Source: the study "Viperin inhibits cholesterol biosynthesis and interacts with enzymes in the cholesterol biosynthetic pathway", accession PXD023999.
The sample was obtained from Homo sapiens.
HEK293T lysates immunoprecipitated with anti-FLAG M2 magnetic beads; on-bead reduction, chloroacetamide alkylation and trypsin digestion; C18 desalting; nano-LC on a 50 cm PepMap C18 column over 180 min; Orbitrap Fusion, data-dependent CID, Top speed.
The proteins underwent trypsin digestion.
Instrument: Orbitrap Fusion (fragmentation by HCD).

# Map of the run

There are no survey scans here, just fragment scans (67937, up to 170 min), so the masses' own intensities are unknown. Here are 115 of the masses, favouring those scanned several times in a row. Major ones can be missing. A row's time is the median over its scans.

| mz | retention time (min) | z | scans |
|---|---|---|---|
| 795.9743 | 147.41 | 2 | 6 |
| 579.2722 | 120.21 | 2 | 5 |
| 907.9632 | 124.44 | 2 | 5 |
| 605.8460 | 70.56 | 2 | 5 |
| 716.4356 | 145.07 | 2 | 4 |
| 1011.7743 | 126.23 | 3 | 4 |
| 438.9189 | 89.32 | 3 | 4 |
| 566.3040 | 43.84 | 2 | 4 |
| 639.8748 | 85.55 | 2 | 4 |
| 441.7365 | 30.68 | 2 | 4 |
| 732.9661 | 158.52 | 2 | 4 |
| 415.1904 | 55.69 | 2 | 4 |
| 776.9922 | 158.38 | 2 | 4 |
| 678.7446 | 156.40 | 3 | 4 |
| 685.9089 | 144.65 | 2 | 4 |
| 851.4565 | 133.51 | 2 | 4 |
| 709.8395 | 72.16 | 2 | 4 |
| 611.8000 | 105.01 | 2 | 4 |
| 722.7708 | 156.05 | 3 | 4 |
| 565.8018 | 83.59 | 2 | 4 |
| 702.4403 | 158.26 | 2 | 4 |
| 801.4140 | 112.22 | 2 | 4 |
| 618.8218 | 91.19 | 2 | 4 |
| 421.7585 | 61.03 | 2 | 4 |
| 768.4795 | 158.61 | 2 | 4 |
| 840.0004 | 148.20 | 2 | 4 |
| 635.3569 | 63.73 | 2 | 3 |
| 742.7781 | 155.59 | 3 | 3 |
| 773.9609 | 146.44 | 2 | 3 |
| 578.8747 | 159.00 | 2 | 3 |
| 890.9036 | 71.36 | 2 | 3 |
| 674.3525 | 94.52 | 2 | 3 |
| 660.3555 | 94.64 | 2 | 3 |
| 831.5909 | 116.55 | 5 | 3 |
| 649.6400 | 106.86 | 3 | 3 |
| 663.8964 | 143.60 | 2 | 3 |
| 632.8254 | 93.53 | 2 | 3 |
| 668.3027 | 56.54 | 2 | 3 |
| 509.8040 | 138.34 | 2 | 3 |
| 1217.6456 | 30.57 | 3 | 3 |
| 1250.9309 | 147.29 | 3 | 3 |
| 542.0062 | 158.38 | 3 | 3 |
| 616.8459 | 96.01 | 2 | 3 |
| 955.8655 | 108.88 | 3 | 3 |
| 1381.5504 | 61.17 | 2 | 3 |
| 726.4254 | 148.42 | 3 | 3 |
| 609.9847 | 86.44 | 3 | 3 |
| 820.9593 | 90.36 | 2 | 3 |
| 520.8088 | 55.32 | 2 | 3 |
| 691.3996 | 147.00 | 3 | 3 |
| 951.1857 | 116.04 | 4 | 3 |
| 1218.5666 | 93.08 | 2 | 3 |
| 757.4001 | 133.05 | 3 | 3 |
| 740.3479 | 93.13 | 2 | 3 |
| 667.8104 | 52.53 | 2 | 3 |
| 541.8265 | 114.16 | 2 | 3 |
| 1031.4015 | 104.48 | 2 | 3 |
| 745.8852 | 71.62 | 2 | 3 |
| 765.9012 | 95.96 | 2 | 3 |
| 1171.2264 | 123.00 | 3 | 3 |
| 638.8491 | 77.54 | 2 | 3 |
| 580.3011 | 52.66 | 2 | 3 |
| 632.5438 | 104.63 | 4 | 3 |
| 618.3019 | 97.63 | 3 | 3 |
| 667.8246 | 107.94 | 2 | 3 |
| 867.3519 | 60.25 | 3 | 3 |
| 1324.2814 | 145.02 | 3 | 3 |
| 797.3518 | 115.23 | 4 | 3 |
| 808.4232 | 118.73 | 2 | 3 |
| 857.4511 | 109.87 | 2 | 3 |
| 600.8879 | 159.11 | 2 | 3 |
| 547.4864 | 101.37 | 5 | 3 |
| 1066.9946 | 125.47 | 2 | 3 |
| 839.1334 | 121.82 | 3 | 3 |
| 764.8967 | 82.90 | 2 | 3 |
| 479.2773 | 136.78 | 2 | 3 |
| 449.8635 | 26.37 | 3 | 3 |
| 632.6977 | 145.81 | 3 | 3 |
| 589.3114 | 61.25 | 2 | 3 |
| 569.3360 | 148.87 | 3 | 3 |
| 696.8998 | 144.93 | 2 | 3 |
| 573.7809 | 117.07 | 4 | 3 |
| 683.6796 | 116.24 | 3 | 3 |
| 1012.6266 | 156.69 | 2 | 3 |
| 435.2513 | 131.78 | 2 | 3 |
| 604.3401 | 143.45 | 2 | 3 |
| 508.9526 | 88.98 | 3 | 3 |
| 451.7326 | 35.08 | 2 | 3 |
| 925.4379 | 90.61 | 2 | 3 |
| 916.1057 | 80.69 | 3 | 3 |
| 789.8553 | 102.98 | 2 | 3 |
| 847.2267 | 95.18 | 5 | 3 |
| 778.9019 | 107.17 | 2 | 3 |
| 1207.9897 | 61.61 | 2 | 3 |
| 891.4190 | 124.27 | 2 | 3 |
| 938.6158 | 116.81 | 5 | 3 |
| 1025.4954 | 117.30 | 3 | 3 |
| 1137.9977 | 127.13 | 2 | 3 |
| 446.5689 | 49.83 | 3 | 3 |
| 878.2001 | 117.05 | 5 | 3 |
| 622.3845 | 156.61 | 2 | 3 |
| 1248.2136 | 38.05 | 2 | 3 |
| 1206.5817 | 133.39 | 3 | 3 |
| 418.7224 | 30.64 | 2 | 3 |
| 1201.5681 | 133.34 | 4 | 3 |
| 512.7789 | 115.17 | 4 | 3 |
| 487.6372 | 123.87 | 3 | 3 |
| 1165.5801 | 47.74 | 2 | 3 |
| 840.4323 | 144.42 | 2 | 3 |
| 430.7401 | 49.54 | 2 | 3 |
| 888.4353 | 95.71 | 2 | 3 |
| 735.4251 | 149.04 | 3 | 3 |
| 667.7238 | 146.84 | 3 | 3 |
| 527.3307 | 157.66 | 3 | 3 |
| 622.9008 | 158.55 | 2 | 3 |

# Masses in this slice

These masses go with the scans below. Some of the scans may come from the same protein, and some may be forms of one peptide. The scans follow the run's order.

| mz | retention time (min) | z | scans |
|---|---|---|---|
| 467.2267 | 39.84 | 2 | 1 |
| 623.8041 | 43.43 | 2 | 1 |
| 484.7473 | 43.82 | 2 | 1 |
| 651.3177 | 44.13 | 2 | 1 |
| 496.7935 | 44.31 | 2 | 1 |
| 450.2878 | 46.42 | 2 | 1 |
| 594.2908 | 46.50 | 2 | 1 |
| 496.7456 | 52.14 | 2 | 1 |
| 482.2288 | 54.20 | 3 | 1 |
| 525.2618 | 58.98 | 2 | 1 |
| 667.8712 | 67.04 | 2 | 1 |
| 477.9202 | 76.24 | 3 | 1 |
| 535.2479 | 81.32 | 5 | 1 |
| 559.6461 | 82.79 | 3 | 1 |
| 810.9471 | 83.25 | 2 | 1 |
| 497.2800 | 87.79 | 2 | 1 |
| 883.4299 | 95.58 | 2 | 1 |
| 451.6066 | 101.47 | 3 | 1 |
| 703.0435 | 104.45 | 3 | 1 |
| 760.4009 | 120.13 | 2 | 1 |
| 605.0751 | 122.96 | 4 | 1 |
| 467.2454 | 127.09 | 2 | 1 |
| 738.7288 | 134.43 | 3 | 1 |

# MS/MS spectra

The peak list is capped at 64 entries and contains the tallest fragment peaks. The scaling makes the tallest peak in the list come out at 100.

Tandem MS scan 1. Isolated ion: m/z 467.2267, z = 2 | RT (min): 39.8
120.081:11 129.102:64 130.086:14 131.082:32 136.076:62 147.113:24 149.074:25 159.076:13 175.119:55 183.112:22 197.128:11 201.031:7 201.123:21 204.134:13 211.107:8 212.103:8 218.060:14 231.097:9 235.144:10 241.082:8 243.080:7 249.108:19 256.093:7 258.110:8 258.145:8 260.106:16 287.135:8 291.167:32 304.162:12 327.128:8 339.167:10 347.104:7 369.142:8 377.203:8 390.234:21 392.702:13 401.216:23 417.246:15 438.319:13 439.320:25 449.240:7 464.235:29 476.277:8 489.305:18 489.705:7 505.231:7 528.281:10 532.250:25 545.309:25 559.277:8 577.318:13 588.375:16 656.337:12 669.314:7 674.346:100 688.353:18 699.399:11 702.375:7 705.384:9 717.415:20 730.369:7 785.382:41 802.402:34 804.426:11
Peak annotations: 175.119: y1, 304.162: y2, 417.246: y3, 545.309: y4, 674.346: y5, 802.402: y6, 260.106: b2, 287.135: y2-NH3, 528.281: y4-NH3, 656.337: y5-H2O, 785.382: y6-NH3, 392.702: y6-H2O^2, 243.080: b2-NH3
Peptide: MQEQLER
Probability correct: 0.99
Competing matches: nothing close
Likely co-fragmented peptide: GC(cam)EVVVSGK (2+), giving 147.113: y1, 204.134: y2, 218.060: b2, 291.167: y3, 347.104: b3, 390.234: y4, 489.305: y5, 588.375: y6, 717.415: y7

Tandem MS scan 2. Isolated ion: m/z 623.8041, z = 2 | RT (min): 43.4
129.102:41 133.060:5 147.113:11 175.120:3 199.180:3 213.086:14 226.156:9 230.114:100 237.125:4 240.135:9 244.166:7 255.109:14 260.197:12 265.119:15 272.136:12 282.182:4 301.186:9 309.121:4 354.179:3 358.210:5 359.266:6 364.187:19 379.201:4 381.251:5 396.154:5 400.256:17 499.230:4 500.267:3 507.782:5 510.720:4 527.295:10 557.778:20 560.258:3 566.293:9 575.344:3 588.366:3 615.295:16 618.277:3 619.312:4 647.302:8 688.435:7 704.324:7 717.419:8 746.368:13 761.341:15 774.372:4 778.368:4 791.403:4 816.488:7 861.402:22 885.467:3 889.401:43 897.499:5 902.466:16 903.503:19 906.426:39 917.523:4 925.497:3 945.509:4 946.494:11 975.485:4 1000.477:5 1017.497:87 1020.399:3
Peak annotations: 133.060: y1, 230.114: y2, 358.210: y3, 975.485: y9, 566.293: y10^2, 272.136: b2, 647.302: b5, 704.324: b6, 761.341: b7, 889.401: b8, 1017.497: b9, 557.778: b10^2, 213.086: y2-NH3, 861.402: y8-NH3, 255.109: b2-NH3, 499.230: b4-NH3, 1000.477: b9-NH3, 615.295: prec-NH3^2, 226.156: internal-KP, 618.277: internal-PFMGGQ
Peptide: DRPFMGGQKPN
Probability correct: 0.99
Competing matches: nothing close

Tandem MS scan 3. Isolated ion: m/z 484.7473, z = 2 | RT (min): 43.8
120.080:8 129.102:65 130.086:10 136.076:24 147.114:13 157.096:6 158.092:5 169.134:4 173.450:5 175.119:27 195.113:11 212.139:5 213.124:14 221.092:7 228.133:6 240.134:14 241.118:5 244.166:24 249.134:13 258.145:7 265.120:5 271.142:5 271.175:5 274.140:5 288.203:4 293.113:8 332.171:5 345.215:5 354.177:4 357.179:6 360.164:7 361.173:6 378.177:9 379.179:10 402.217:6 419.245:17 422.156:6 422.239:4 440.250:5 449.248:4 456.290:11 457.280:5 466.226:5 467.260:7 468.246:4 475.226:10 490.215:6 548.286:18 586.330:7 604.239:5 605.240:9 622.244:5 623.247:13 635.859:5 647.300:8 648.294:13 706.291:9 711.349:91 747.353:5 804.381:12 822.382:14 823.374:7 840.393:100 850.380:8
Peak annotations: 175.119: y1, 288.203: y2, 419.245: y3, 548.286: y4, 711.349: y5, 840.393: y6, 258.145: b2, 158.092: y1-NH3, 271.175: y2-NH3, 402.217: y3-NH3, 822.382: y6-H2O, 240.134: b2-H2O, 241.118: b2-NH3, 265.120: internal-EY-CO, 293.113: internal-EY, 422.156: internal-EYE, 136.076: immonium Y
Peptide: KEYEMLR
Probability correct: 0.99
Competing matches: nothing close

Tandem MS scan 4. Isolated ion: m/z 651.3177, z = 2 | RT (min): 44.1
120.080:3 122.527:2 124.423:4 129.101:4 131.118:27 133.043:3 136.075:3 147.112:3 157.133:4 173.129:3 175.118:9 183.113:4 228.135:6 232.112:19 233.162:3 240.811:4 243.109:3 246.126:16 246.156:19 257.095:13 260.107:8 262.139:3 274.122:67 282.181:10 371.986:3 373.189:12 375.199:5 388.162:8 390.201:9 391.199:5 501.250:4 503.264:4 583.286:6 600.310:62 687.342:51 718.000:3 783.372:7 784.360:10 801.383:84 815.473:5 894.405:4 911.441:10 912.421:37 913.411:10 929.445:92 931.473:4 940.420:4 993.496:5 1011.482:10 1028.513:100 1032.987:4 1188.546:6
Peak annotations: 175.118: y1, 246.156: y2, 375.199: y3, 600.310: y5, 687.342: y6, 801.383: y7, 929.445: y8, 1028.513: y9, 1188.546: y10, 274.122: b2, 373.189: b3, 501.250: b4, 583.286: y5-NH3, 783.372: y7-H2O, 784.360: y7-NH3, 911.441: y8-H2O, 912.421: y8-NH3, 1011.482: y9-NH3, 246.126: a2, 228.135: internal-VQ, 232.112: internal-C(cam)V-CO, 243.109: internal-QN, 260.107: internal-C(cam)V, 388.162: internal-C(cam)VQ, 133.043: immonium C(cam)
Peptide: LC(cam)VQNSPQEAR
Probability correct: 0.99
Competing matches: nothing close

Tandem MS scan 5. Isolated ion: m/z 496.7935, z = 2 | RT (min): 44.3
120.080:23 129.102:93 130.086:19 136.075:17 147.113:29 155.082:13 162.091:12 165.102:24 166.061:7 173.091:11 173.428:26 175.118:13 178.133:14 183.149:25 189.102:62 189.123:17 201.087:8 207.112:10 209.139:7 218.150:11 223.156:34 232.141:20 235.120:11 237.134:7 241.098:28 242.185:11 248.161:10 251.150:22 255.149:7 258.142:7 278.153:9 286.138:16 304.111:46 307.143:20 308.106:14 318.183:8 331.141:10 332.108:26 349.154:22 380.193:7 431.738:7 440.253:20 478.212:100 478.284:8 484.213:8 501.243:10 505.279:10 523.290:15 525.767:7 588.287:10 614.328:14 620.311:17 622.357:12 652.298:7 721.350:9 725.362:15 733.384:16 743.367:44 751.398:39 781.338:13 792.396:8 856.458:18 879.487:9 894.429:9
Peak annotations: 147.113: y1, 248.161: y2, 523.290: y4, 622.357: y5, 751.398: y6, 879.487: y7, 440.253: y7^2, 242.185: b2, 129.102: y1-H2O, 130.086: y1-NH3, 505.279: y4-H2O, 733.384: y6-H2O, 431.738: y7-NH3^2, 120.080: immonium F
Peptide: LKEVFQTK
Probability correct: 0.99
Competing matches: nothing close

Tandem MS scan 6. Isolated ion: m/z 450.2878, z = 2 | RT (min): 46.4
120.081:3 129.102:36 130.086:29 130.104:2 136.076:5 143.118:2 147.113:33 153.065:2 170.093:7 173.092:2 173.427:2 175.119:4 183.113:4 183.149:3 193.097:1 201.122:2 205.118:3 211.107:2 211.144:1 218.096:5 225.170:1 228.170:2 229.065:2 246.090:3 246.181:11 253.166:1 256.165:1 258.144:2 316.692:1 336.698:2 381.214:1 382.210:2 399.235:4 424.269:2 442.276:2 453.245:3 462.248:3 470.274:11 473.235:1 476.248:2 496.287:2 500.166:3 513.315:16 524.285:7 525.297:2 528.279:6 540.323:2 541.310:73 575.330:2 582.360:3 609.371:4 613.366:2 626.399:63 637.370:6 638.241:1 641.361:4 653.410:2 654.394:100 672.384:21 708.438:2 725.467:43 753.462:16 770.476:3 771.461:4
Peak annotations: 147.113: y1, 246.181: y2, 399.235: b3, 470.274: b4, 541.310: b5, 654.394: b6, 753.462: b7, 129.102: y1-H2O, 130.086: y1-NH3, 228.170: y2-H2O, 253.166: b2-NH3, 382.210: b3-NH3, 453.245: b4-NH3, 524.285: b5-NH3, 637.370: b6-NH3, 442.276: a4, 513.315: a5, 626.399: a6, 725.467: a7, 256.165: internal-AAL, 130.104: y1-H2O 13C
Peptide: RLEAALVK
Probability correct: 0.99
Competing matches: nothing close

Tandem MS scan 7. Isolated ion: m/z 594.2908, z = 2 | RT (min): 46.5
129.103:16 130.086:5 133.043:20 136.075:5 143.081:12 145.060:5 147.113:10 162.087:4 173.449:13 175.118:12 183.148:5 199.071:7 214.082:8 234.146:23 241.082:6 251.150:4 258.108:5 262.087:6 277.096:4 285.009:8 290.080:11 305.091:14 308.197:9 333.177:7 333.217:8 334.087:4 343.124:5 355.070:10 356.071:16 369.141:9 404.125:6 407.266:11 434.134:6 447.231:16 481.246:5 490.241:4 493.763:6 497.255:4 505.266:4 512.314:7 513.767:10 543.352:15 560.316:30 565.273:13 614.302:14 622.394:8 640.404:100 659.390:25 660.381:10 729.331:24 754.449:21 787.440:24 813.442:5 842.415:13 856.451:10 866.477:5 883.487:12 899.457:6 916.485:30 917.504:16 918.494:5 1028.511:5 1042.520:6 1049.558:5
Peak annotations: 147.113: y1, 234.146: y2, 333.217: y3, 543.352: y5, 640.404: y6, 754.449: y7, 883.487: y8, 145.060: b2, 305.091: b3, 434.134: b4, 129.103: y1-H2O, 130.086: y1-NH3, 622.394: y6-H2O, 866.477: y8-NH3, 277.096: a3, 308.197: internal-PPI, 404.125: internal-C(cam)EN, 407.266: internal-PPIV, 133.043: immonium C(cam)
Peptide: SGC(cam)ENPPIVSK
Probability correct: 0.99
Competing matches: nothing close

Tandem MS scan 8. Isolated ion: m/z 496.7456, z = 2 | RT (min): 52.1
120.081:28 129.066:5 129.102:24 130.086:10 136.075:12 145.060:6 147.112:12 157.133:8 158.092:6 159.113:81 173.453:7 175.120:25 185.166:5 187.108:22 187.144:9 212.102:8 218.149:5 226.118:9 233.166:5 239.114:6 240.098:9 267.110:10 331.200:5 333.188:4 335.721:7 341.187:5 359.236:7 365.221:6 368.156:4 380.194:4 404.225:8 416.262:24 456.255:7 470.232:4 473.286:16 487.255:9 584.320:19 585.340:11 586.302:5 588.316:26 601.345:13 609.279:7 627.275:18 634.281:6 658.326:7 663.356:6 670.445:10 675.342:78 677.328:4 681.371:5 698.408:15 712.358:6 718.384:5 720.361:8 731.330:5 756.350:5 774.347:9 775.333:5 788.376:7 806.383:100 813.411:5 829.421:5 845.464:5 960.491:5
Peak annotations: 175.120: y1, 416.262: y3, 588.316: y5, 675.342: y6, 806.383: y7, 187.108: b2, 158.092: y1-NH3, 788.376: y7-H2O, 159.113: a2, 145.060: internal-SG
Peptide: SVMSGDQLR
Probability correct: 0.99
Competing matches: nothing close

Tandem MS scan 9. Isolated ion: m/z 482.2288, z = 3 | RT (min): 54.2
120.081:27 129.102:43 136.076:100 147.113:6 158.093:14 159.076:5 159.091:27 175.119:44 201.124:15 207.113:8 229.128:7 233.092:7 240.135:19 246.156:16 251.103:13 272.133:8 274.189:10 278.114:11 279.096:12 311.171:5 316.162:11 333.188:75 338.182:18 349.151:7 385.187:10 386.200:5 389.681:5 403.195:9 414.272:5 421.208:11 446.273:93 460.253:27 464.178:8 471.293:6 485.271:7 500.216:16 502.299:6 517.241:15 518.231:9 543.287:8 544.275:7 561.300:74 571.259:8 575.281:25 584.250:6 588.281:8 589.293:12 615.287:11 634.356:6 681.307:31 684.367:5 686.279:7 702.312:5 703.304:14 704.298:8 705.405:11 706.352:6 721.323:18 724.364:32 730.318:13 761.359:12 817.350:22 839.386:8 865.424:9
Peak annotations: 175.119: y1, 246.156: y2, 333.188: y3, 446.273: y4, 561.300: y5, 724.364: y6, 839.386: y7, 421.208: b3, 721.323: b6, 158.093: y1-NH3, 229.128: y2-NH3, 316.162: y3-NH3, 543.287: y5-H2O, 544.275: y5-NH3, 706.352: y6-H2O, 240.135: b2-H2O, 403.195: b3-H2O, 517.241: b4-H2O, 588.281: b5-H2O, 703.304: b6-H2O, 159.076: internal-SA, 201.124: internal-LS, 251.103: internal-DY-CO, 278.114: internal-YN, 279.096: internal-DY, 349.151: internal-YNA, 136.076: immonium Y
Peptide: EKYNADYDLSAR
Probability correct: 0.99
Competing matches: nothing close
Likely co-fragmented peptide: FSDNYYR (2+), giving 338.182: y2, 464.178: b4, 615.287: y4, 730.318: y5, 817.350: y6

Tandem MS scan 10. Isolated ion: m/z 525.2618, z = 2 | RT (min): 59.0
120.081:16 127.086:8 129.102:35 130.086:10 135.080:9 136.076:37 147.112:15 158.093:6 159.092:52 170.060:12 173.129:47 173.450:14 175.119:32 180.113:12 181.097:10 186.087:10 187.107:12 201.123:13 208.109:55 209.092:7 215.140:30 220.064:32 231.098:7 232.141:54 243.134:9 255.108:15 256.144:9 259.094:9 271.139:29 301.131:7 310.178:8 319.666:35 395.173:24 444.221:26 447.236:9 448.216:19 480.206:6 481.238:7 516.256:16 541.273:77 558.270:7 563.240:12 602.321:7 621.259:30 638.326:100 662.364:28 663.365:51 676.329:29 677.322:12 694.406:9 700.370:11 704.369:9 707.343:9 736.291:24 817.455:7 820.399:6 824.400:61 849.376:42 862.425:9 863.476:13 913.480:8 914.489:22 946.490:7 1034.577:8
Peak annotations: 175.119: y1, 232.141: y2, 444.221: y4, 541.273: y5, 271.139: y5^2, 638.326: y6, 319.666: y6^2, 824.400: y7, 158.093: y1-NH3, 208.109: b2-H2O, 209.092: b2-NH3, 395.173: b3-NH3, 516.256: prec-H2O^2, 159.092: immonium W
Peptide: QPWPPPDGR
Probability correct: 0.99
Competing matches: nothing close

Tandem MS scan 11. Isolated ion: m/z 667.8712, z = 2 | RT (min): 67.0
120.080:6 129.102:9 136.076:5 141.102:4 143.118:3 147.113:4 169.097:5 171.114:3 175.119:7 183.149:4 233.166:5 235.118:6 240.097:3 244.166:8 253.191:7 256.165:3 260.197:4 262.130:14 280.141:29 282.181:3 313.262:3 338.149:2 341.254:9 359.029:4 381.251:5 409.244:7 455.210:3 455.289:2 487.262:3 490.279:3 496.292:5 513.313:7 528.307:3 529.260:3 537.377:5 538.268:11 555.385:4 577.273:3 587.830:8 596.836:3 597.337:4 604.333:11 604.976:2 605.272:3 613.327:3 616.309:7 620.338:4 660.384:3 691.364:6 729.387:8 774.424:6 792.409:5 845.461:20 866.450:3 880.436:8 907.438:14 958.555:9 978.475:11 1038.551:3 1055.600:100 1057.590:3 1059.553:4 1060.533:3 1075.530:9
Peak annotations: 175.119: y1, 513.313: y4, 660.384: y5, 774.424: y6, 845.461: y7, 958.555: y8, 1055.600: y9, 528.307: y9^2, 596.836: y10^2, 280.141: b3, 490.279: b5, 496.292: y4-NH3, 262.130: b3-H2O, 235.118: internal-HP, 282.181: internal-PIA, 120.080: immonium F, 597.337: y10^2 13C
Peptide: AAHPIANFPLQR
Probability correct: 0.99
Competing matches: nothing close

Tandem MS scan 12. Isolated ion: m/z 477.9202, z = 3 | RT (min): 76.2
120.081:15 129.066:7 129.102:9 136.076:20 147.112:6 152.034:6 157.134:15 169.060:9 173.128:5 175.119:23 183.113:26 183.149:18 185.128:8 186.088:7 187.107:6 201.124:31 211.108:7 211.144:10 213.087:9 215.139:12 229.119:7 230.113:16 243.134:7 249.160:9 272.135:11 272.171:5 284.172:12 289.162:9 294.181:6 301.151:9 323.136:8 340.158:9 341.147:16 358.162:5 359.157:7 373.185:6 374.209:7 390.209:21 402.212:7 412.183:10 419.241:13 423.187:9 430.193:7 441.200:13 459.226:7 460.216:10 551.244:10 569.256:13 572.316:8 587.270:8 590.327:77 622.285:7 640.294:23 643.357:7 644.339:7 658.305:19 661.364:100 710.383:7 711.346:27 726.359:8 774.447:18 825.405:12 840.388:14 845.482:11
Peak annotations: 175.119: y1, 289.162: y2, 390.209: y3, 590.327: y5, 661.364: y6, 774.447: y7, 845.482: y8, 229.119: b2, 358.162: b3, 587.270: b5, 658.305: b6, 272.135: y2-NH3, 373.185: y3-NH3, 460.216: y4-NH3, 572.316: y5-H2O, 643.357: y6-H2O, 644.339: y6-NH3, 211.108: b2-H2O, 441.200: b4-H2O, 569.256: b5-H2O, 640.294: b6-H2O, 825.405: b8-NH3, 201.124: a2, 157.134: internal-AL-CO, 185.128: internal-AL, 230.113: internal-TQ, 301.151: internal-TQA, 341.147: internal-ETQ-H2O, 359.157: internal-ETQ, 430.193: internal-ETQA
Peptide: EVETQALALSTNR
Probability correct: 0.99
Competing matches: nothing close

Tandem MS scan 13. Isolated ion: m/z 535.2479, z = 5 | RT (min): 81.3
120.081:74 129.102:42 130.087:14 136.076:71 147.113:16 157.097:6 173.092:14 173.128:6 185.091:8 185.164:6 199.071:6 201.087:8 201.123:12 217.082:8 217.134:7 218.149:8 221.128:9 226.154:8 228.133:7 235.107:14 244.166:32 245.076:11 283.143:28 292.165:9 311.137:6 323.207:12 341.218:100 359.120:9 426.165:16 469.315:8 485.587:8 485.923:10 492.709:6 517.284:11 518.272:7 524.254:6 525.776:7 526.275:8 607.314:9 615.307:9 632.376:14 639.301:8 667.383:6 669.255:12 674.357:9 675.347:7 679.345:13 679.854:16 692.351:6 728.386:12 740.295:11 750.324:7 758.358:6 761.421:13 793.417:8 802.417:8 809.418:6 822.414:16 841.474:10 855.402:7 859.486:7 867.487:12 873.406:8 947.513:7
Peak annotations: 147.113: y1, 244.166: y2, 341.218: y3, 469.315: y4, 632.376: y5, 761.421: y6, 947.513: y8, 607.314: y10^2, 809.418: y13^2, 311.137: b2, 426.165: b3, 669.255: b5, 740.295: b6, 129.102: y1-H2O, 130.087: y1-NH3, 226.154: y2-H2O, 323.207: y3-H2O, 283.143: a2, 173.092: internal-AE-CO, 199.071: internal-ES-H2O, 201.087: internal-AE, 217.082: internal-ES, 245.076: internal-DE, 292.165: internal-YK, 359.120: internal-DEN, 120.081: immonium F, 136.076: immonium Y
Peptide: YFDENAAEDFEKHESVEYKPPK
Probability correct: 0.99
Competing matches: nothing close

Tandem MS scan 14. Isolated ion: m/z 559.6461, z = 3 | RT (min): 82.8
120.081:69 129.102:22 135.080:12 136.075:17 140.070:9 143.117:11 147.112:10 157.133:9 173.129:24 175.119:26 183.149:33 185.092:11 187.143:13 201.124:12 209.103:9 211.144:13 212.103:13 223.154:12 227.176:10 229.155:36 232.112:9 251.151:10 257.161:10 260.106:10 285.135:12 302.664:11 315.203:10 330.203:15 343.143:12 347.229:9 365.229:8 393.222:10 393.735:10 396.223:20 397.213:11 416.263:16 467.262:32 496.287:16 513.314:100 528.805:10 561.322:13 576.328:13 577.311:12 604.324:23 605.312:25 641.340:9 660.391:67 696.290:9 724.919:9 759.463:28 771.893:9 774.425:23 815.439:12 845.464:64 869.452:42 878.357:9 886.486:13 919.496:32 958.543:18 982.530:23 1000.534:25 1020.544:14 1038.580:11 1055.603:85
Against scan 11, the neutral mass is about 342.19 Da heavier. Recurring here: that scan's y1, y4, y5, y6, y7, y8 and y9.
Peak annotations: 175.119: y1, 416.263: y3, 513.314: y4, 257.161: y4^2, 660.391: y5, 774.425: y6, 845.464: y7, 958.543: y8, 1055.603: y9, 496.287: y4-NH3, 1038.580: y9-NH3, 212.103: b2-H2O, 396.223: b4-H2O, 397.213: b4-NH3, 467.262: b5-H2O, 604.324: b6-H2O, 302.664: b6-H2O^2, 815.439: b8-NH3, 886.486: b9-NH3, 315.203: a3, 183.149: internal-PI-CO, 209.103: internal-AH, 211.144: internal-PI, 393.222: internal-LAAH, 120.081: immonium F
Peptide: QTLAAHPIANFPLQR
Probability correct: 0.99
Competing matches: nothing close

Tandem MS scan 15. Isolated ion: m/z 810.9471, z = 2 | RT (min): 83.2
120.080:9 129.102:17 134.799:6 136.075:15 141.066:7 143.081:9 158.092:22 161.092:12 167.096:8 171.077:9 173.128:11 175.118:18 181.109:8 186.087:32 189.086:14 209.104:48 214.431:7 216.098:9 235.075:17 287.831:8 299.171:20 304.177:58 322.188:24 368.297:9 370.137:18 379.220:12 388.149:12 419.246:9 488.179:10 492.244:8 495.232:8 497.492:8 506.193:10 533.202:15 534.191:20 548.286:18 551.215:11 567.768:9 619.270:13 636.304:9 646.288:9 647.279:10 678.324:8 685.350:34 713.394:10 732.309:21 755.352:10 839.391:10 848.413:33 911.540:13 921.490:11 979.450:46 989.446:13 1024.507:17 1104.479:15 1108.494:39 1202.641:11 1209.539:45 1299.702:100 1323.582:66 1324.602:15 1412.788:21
Peak annotations: 175.118: y1, 713.394: y6, 911.540: y8, 1202.641: y10, 1299.702: y11, 1412.788: y12, 209.104: b2, 322.188: b3, 419.246: b4, 158.092: y1-NH3, 304.177: b3-H2O, 181.109: a2, 136.075: immonium Y
Peptide: HALPYQVVEVNPVR
Probability correct: 0.90
Competing matches: nothing close

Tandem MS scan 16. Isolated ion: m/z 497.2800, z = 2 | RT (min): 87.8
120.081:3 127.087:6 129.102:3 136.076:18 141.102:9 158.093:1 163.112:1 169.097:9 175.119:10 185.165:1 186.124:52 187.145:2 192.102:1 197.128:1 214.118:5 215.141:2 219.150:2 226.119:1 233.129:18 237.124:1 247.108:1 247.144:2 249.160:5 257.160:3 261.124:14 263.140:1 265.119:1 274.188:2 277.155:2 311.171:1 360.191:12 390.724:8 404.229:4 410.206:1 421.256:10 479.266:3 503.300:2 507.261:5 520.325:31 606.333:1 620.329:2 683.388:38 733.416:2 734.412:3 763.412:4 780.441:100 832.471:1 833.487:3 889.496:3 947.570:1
Peak annotations: 175.119: y1, 274.188: y2, 421.256: y3, 520.325: y4, 683.388: y5, 780.441: y6, 390.724: y6^2, 214.118: b2, 311.171: b3, 158.093: y1-NH3, 257.160: y2-NH3, 404.229: y3-NH3, 503.300: y4-NH3, 763.412: y6-NH3, 186.124: a2, 197.128: internal-VP, 219.150: internal-VF-CO, 233.129: internal-PY-CO, 247.144: internal-VF, 261.124: internal-PY, 263.140: internal-YV, 360.191: internal-VPY, 410.206: internal-YVF, 507.261: internal-PYVF, 606.333: internal-PYVFV, 120.081: immonium F, 136.076: immonium Y
Peptide: NVPYVFVR
Probability correct: 0.99
Competing matches: nothing close

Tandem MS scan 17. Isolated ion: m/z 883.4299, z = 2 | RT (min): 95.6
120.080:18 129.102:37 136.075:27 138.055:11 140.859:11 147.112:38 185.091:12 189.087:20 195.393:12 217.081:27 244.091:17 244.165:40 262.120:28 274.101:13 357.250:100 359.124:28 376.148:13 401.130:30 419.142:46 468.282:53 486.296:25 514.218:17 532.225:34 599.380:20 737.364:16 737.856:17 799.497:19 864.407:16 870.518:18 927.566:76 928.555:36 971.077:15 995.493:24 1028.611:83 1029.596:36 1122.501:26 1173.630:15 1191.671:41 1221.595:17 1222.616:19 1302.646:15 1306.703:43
Peak annotations: 147.112: y1, 357.250: y3, 486.296: y4, 599.380: y5, 799.497: y7, 870.518: y8, 927.566: y9, 1028.611: y10, 1191.671: y11, 1306.703: y12, 217.081: b2, 274.101: b3, 129.102: y1-H2O, 468.282: y4-H2O, 1173.630: y11-H2O, 189.087: a2, 359.124: internal-GGED, 136.075: immonium Y
Peptide: SEGGEDYTGATVIEPLK
Probability correct: 0.99
Competing matches: nothing close

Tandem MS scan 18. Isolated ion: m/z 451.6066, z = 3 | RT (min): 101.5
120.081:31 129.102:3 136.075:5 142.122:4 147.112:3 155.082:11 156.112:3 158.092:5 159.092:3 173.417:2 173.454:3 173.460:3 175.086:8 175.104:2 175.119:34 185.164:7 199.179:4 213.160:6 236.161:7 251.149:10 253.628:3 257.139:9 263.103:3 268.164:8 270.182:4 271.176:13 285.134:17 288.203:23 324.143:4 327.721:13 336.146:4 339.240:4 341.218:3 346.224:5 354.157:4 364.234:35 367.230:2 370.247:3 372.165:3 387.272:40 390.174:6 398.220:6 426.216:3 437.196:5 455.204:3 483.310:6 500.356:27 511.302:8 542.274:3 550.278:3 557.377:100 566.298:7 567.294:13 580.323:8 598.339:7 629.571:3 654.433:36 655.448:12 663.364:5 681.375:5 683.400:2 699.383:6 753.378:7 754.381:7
Peak annotations: 175.119: y1, 288.203: y2, 387.272: y3, 500.356: y4, 557.377: y5, 654.433: y6, 327.721: y6^2, 364.234: b3, 511.302: b4, 598.339: b5, 699.383: b6, 158.092: y1-NH3, 271.176: y2-NH3, 370.247: y3-NH3, 346.224: b3-H2O, 580.323: b5-H2O, 681.375: b6-H2O, 199.179: a2, 483.310: a4, 155.082: internal-PG, 185.164: internal-LV-CO, 213.160: internal-LV, 251.149: internal-LH, 257.139: internal-HF-CO, 268.164: internal-PGL, 270.182: internal-GLV, 285.134: internal-HF, 354.157: internal-HFS-H2O, 372.165: internal-HFS, 398.220: internal-LHF, 120.081: immonium F
Peptide: LLHFSTPGLVLR
Probability correct: 0.99
Competing matches: nothing close

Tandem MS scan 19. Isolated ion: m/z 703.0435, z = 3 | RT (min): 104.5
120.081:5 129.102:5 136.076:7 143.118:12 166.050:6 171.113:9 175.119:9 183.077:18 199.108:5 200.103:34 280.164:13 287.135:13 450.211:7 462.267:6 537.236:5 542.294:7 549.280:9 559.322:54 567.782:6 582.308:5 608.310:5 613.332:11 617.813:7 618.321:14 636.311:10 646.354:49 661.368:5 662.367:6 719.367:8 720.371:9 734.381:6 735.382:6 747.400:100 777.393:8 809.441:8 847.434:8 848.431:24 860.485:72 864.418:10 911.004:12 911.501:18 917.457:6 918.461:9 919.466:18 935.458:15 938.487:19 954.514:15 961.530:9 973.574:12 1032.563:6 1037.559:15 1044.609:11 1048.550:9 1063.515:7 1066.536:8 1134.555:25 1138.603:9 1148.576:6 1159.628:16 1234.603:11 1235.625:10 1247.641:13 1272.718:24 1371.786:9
Peak annotations: 175.119: y1, 462.267: y4, 559.322: y5, 280.164: y5^2, 646.354: y6, 747.400: y7, 860.485: y8, 973.574: y9, 1044.609: y10, 1159.628: y11, 1272.718: y12, 1371.786: y13, 911.004: y18^2, 954.514: y19^2, 200.103: b2, 287.135: b3, 1063.515: b11, 1134.555: b12, 567.782: b12^2, 1247.641: b13, 542.294: y5-NH3, 183.077: b2-NH3, 450.211: internal-PAGSH, 549.280: internal-PAGSHV, 911.501: y18^2 13C
Peptide: AQSPAGSHVLDAILTSPSVTR
Probability correct: 0.99
Competing matches: nothing close

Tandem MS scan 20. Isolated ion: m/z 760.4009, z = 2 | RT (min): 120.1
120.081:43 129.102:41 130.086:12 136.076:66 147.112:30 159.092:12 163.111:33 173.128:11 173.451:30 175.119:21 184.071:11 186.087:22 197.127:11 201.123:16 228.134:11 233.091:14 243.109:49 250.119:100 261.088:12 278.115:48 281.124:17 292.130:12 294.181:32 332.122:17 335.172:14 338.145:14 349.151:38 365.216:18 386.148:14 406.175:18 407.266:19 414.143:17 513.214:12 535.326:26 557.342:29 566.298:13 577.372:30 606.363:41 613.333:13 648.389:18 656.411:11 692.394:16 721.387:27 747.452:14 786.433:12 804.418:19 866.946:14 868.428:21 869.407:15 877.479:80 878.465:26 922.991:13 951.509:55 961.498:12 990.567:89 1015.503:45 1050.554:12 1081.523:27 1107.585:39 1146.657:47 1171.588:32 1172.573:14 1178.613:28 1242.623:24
Peak annotations: 147.112: y1, 294.181: y2, 407.266: y3, 577.372: y5, 692.394: y6, 877.479: y8, 990.567: y9, 1146.657: y11, 186.087: b2, 243.109: b3, 129.102: y1-H2O, 130.086: y1-NH3, 414.143: b5-NH3, 513.214: b6-NH3, 120.081: immonium F
Peptide: ANGMGVIGQDGLLFK
Probability correct: 0.99
Competing matches: nothing close

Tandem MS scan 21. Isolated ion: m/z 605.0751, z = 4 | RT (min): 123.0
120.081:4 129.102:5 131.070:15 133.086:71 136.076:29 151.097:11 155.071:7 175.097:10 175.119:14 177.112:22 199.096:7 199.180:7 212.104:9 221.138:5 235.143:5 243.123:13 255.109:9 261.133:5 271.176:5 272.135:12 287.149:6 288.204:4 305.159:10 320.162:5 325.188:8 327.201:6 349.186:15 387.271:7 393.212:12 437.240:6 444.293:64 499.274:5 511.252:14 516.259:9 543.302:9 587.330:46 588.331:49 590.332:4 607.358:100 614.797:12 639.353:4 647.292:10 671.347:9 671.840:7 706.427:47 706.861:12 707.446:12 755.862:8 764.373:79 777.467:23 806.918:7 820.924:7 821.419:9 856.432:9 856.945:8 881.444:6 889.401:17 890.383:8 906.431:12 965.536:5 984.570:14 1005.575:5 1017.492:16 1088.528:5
Relative to scan 2, this peptide measures about 1170.68 Da heavier. The peaks in common include that scan's b2, b5, b8 and b9.
Peak annotations: 175.119: y1, 288.204: y2, 387.271: y3, 444.293: y4, 607.358: y5, 706.427: y6, 777.467: y7, 1005.575: y9, 272.135: b2, 516.259: b4, 647.292: b5, 889.401: b8, 1017.492: b9, 614.797: b11^2, 671.347: b12^2, 706.861: b13^2, 764.373: b14^2, 820.924: b15^2, 856.432: b16^2, 271.176: y2-NH3, 590.332: y5-NH3, 255.109: b2-NH3, 755.862: b14-NH3^2, 212.104: internal-PN, 320.162: internal-VYG, 325.188: internal-PNL, 511.252: internal-PNLAD, 120.081: immonium F, 136.076: immonium Y, 821.419: b15^2 13C
Peptide: DRPFMGGQKPNLADLAVYGVLR
Probability correct: 0.99
Competing matches: nothing close

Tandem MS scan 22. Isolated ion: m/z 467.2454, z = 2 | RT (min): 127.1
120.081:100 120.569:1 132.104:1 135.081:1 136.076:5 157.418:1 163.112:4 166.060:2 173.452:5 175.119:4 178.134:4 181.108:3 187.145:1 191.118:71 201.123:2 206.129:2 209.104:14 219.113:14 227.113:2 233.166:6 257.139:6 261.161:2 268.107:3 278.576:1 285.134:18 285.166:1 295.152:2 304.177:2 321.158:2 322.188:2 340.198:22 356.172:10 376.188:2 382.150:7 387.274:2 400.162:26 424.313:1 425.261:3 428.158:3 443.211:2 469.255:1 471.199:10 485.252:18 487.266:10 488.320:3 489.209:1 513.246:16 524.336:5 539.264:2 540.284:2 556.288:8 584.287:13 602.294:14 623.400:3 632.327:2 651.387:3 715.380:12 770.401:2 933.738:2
Peak annotations: 132.104: y1, 340.198: y3, 487.266: y4, 602.294: y5, 715.380: y6, 219.113: b2, 322.188: y3-H2O, 469.255: y4-H2O, 584.287: y5-H2O, 191.118: a2, 181.108: internal-HA-CO, 209.104: internal-HA, 233.166: internal-FL-CO, 257.139: internal-FH-CO, 261.161: internal-FL, 285.134: internal-FH, 356.172: internal-FHA, 376.188: internal-FLD, 400.162: internal-DFH, 471.199: internal-DFHA, 513.246: internal-LDFH, 120.081: immonium F
Peptide: AFLDFHAL
Probability correct: 0.98
Competing matches: nothing close

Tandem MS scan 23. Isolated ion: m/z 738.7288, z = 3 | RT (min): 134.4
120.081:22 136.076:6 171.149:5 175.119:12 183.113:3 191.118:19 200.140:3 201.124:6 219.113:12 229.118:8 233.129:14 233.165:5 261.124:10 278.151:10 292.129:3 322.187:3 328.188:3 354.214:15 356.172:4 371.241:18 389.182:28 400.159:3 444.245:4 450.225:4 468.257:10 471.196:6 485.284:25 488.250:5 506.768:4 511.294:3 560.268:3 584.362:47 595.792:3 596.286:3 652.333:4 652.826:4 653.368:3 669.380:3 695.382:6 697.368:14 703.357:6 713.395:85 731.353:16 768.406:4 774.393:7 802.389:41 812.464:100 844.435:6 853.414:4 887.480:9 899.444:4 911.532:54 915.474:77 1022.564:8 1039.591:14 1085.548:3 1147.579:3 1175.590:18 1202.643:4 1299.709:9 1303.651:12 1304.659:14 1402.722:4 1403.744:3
Compared with scan 15, this peptide measures about 593.28 Da heavier. Shared peaks include that scan's y1, y6, y8 and y11. Moved by the same mass: scan 15's b2 to 802.389 (b7 here), b3 to 915.474 (b8 here).
Peak annotations: 175.119: y1, 371.241: y3, 485.284: y4, 713.395: y6, 812.464: y7, 911.532: y8, 1039.591: y9, 1299.709: y11, 219.113: b2, 731.353: b6, 802.389: b7, 915.474: b8, 506.768: b9^2, 1175.590: b10, 1303.651: b11, 652.333: b11^2, 1402.722: b12, 354.214: y3-NH3, 468.257: y4-NH3, 695.382: y6-H2O, 1022.564: y9-NH3, 511.294: y9-H2O^2, 191.118: a2, 703.357: a6, 774.393: a7, 887.480: a8, 201.124: internal-LD-CO, 229.118: internal-LD, 233.129: internal-PY-CO, 261.124: internal-PY, 292.129: internal-YQ, 322.187: internal-HAL, 328.188: internal-VVE, 356.172: internal-FHA, 389.182: internal-PYQ, 400.159: internal-DFH, 471.196: internal-DFHA, 488.250: internal-PYQV, 120.081: immonium F, 136.076: immonium Y, 1304.659: b11 13C
Peptide: AFLDFHALPYQVVEVNPVR
Probability correct: 0.99
Competing matches: nothing close

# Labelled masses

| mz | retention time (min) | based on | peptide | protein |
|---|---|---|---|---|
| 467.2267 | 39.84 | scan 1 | MQEQLER | MAD1L1 |
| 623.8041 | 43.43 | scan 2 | DRPFMGGQKPN | PTGES2 |
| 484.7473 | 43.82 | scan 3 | KEYEMLR | RNF20 (or a close relative) |
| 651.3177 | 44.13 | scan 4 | LC(cam)VQNSPQEAR | CSTF2 |
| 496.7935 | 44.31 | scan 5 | LKEVFQTK | MAD1L1 |
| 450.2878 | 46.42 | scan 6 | RLEAALVK | SRRM2 |
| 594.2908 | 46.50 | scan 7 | SGC(cam)ENPPIVSK | TOX4 |
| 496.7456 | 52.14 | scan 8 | SVMSGDQLR | GAPVD1 |
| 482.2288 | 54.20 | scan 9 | EKYNADYDLSAR | MTX1 |
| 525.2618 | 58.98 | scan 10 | QPWPPPDGR | NOP9 |
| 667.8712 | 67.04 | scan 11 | AAHPIANFPLQR | NOP9 |
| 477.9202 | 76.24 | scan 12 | EVETQALALSTNR | NOP9 |
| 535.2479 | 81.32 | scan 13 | YFDENAAEDFEKHESVEYKPPK | USP15 |
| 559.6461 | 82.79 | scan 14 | QTLAAHPIANFPLQR | NOP9 |
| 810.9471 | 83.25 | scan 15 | HALPYQVVEVNPVR | PTGES2 |
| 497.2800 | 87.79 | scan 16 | NVPYVFVR | SNU13 |
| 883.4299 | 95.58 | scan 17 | SEGGEDYTGATVIEPLK | POLD1 |
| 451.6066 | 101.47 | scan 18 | LLHFSTPGLVLR | NOP9 |
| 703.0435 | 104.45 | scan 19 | AQSPAGSHVLDAILTSPSVTR | NOP9 |
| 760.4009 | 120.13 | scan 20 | ANGMGVIGQDGLLFK | EXOSC3 |
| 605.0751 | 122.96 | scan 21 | DRPFMGGQKPNLADLAVYGVLR | PTGES2 |
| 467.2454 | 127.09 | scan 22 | AFLDFHAL | PTGES2 |
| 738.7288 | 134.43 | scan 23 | AFLDFHALPYQVVEVNPVR | PTGES2 |

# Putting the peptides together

- Scans 1 and 5: 2 peptides of Mitotic spindle assembly checkpoint protein MAD1 (MAD1L1, Q9Y6D9). These scans cover residues 124-130 and 618-625 of its 718 residues.
- Scans 2, 15, 21, 22 and 23: 5 peptides of Prostaglandin E synthase 2 (PTGES2, Q9H7Z7). These scans cover residues 118-136 and 321-342 of its 377 residues.
- Scans 10, 11, 12, 14, 18 and 19: 6 peptides of Nucleolar protein 9 (NOP9, Q86U38). These scans cover residues 38-46, 92-104, 357-371, 493-504 and 518-538 of its 636 residues.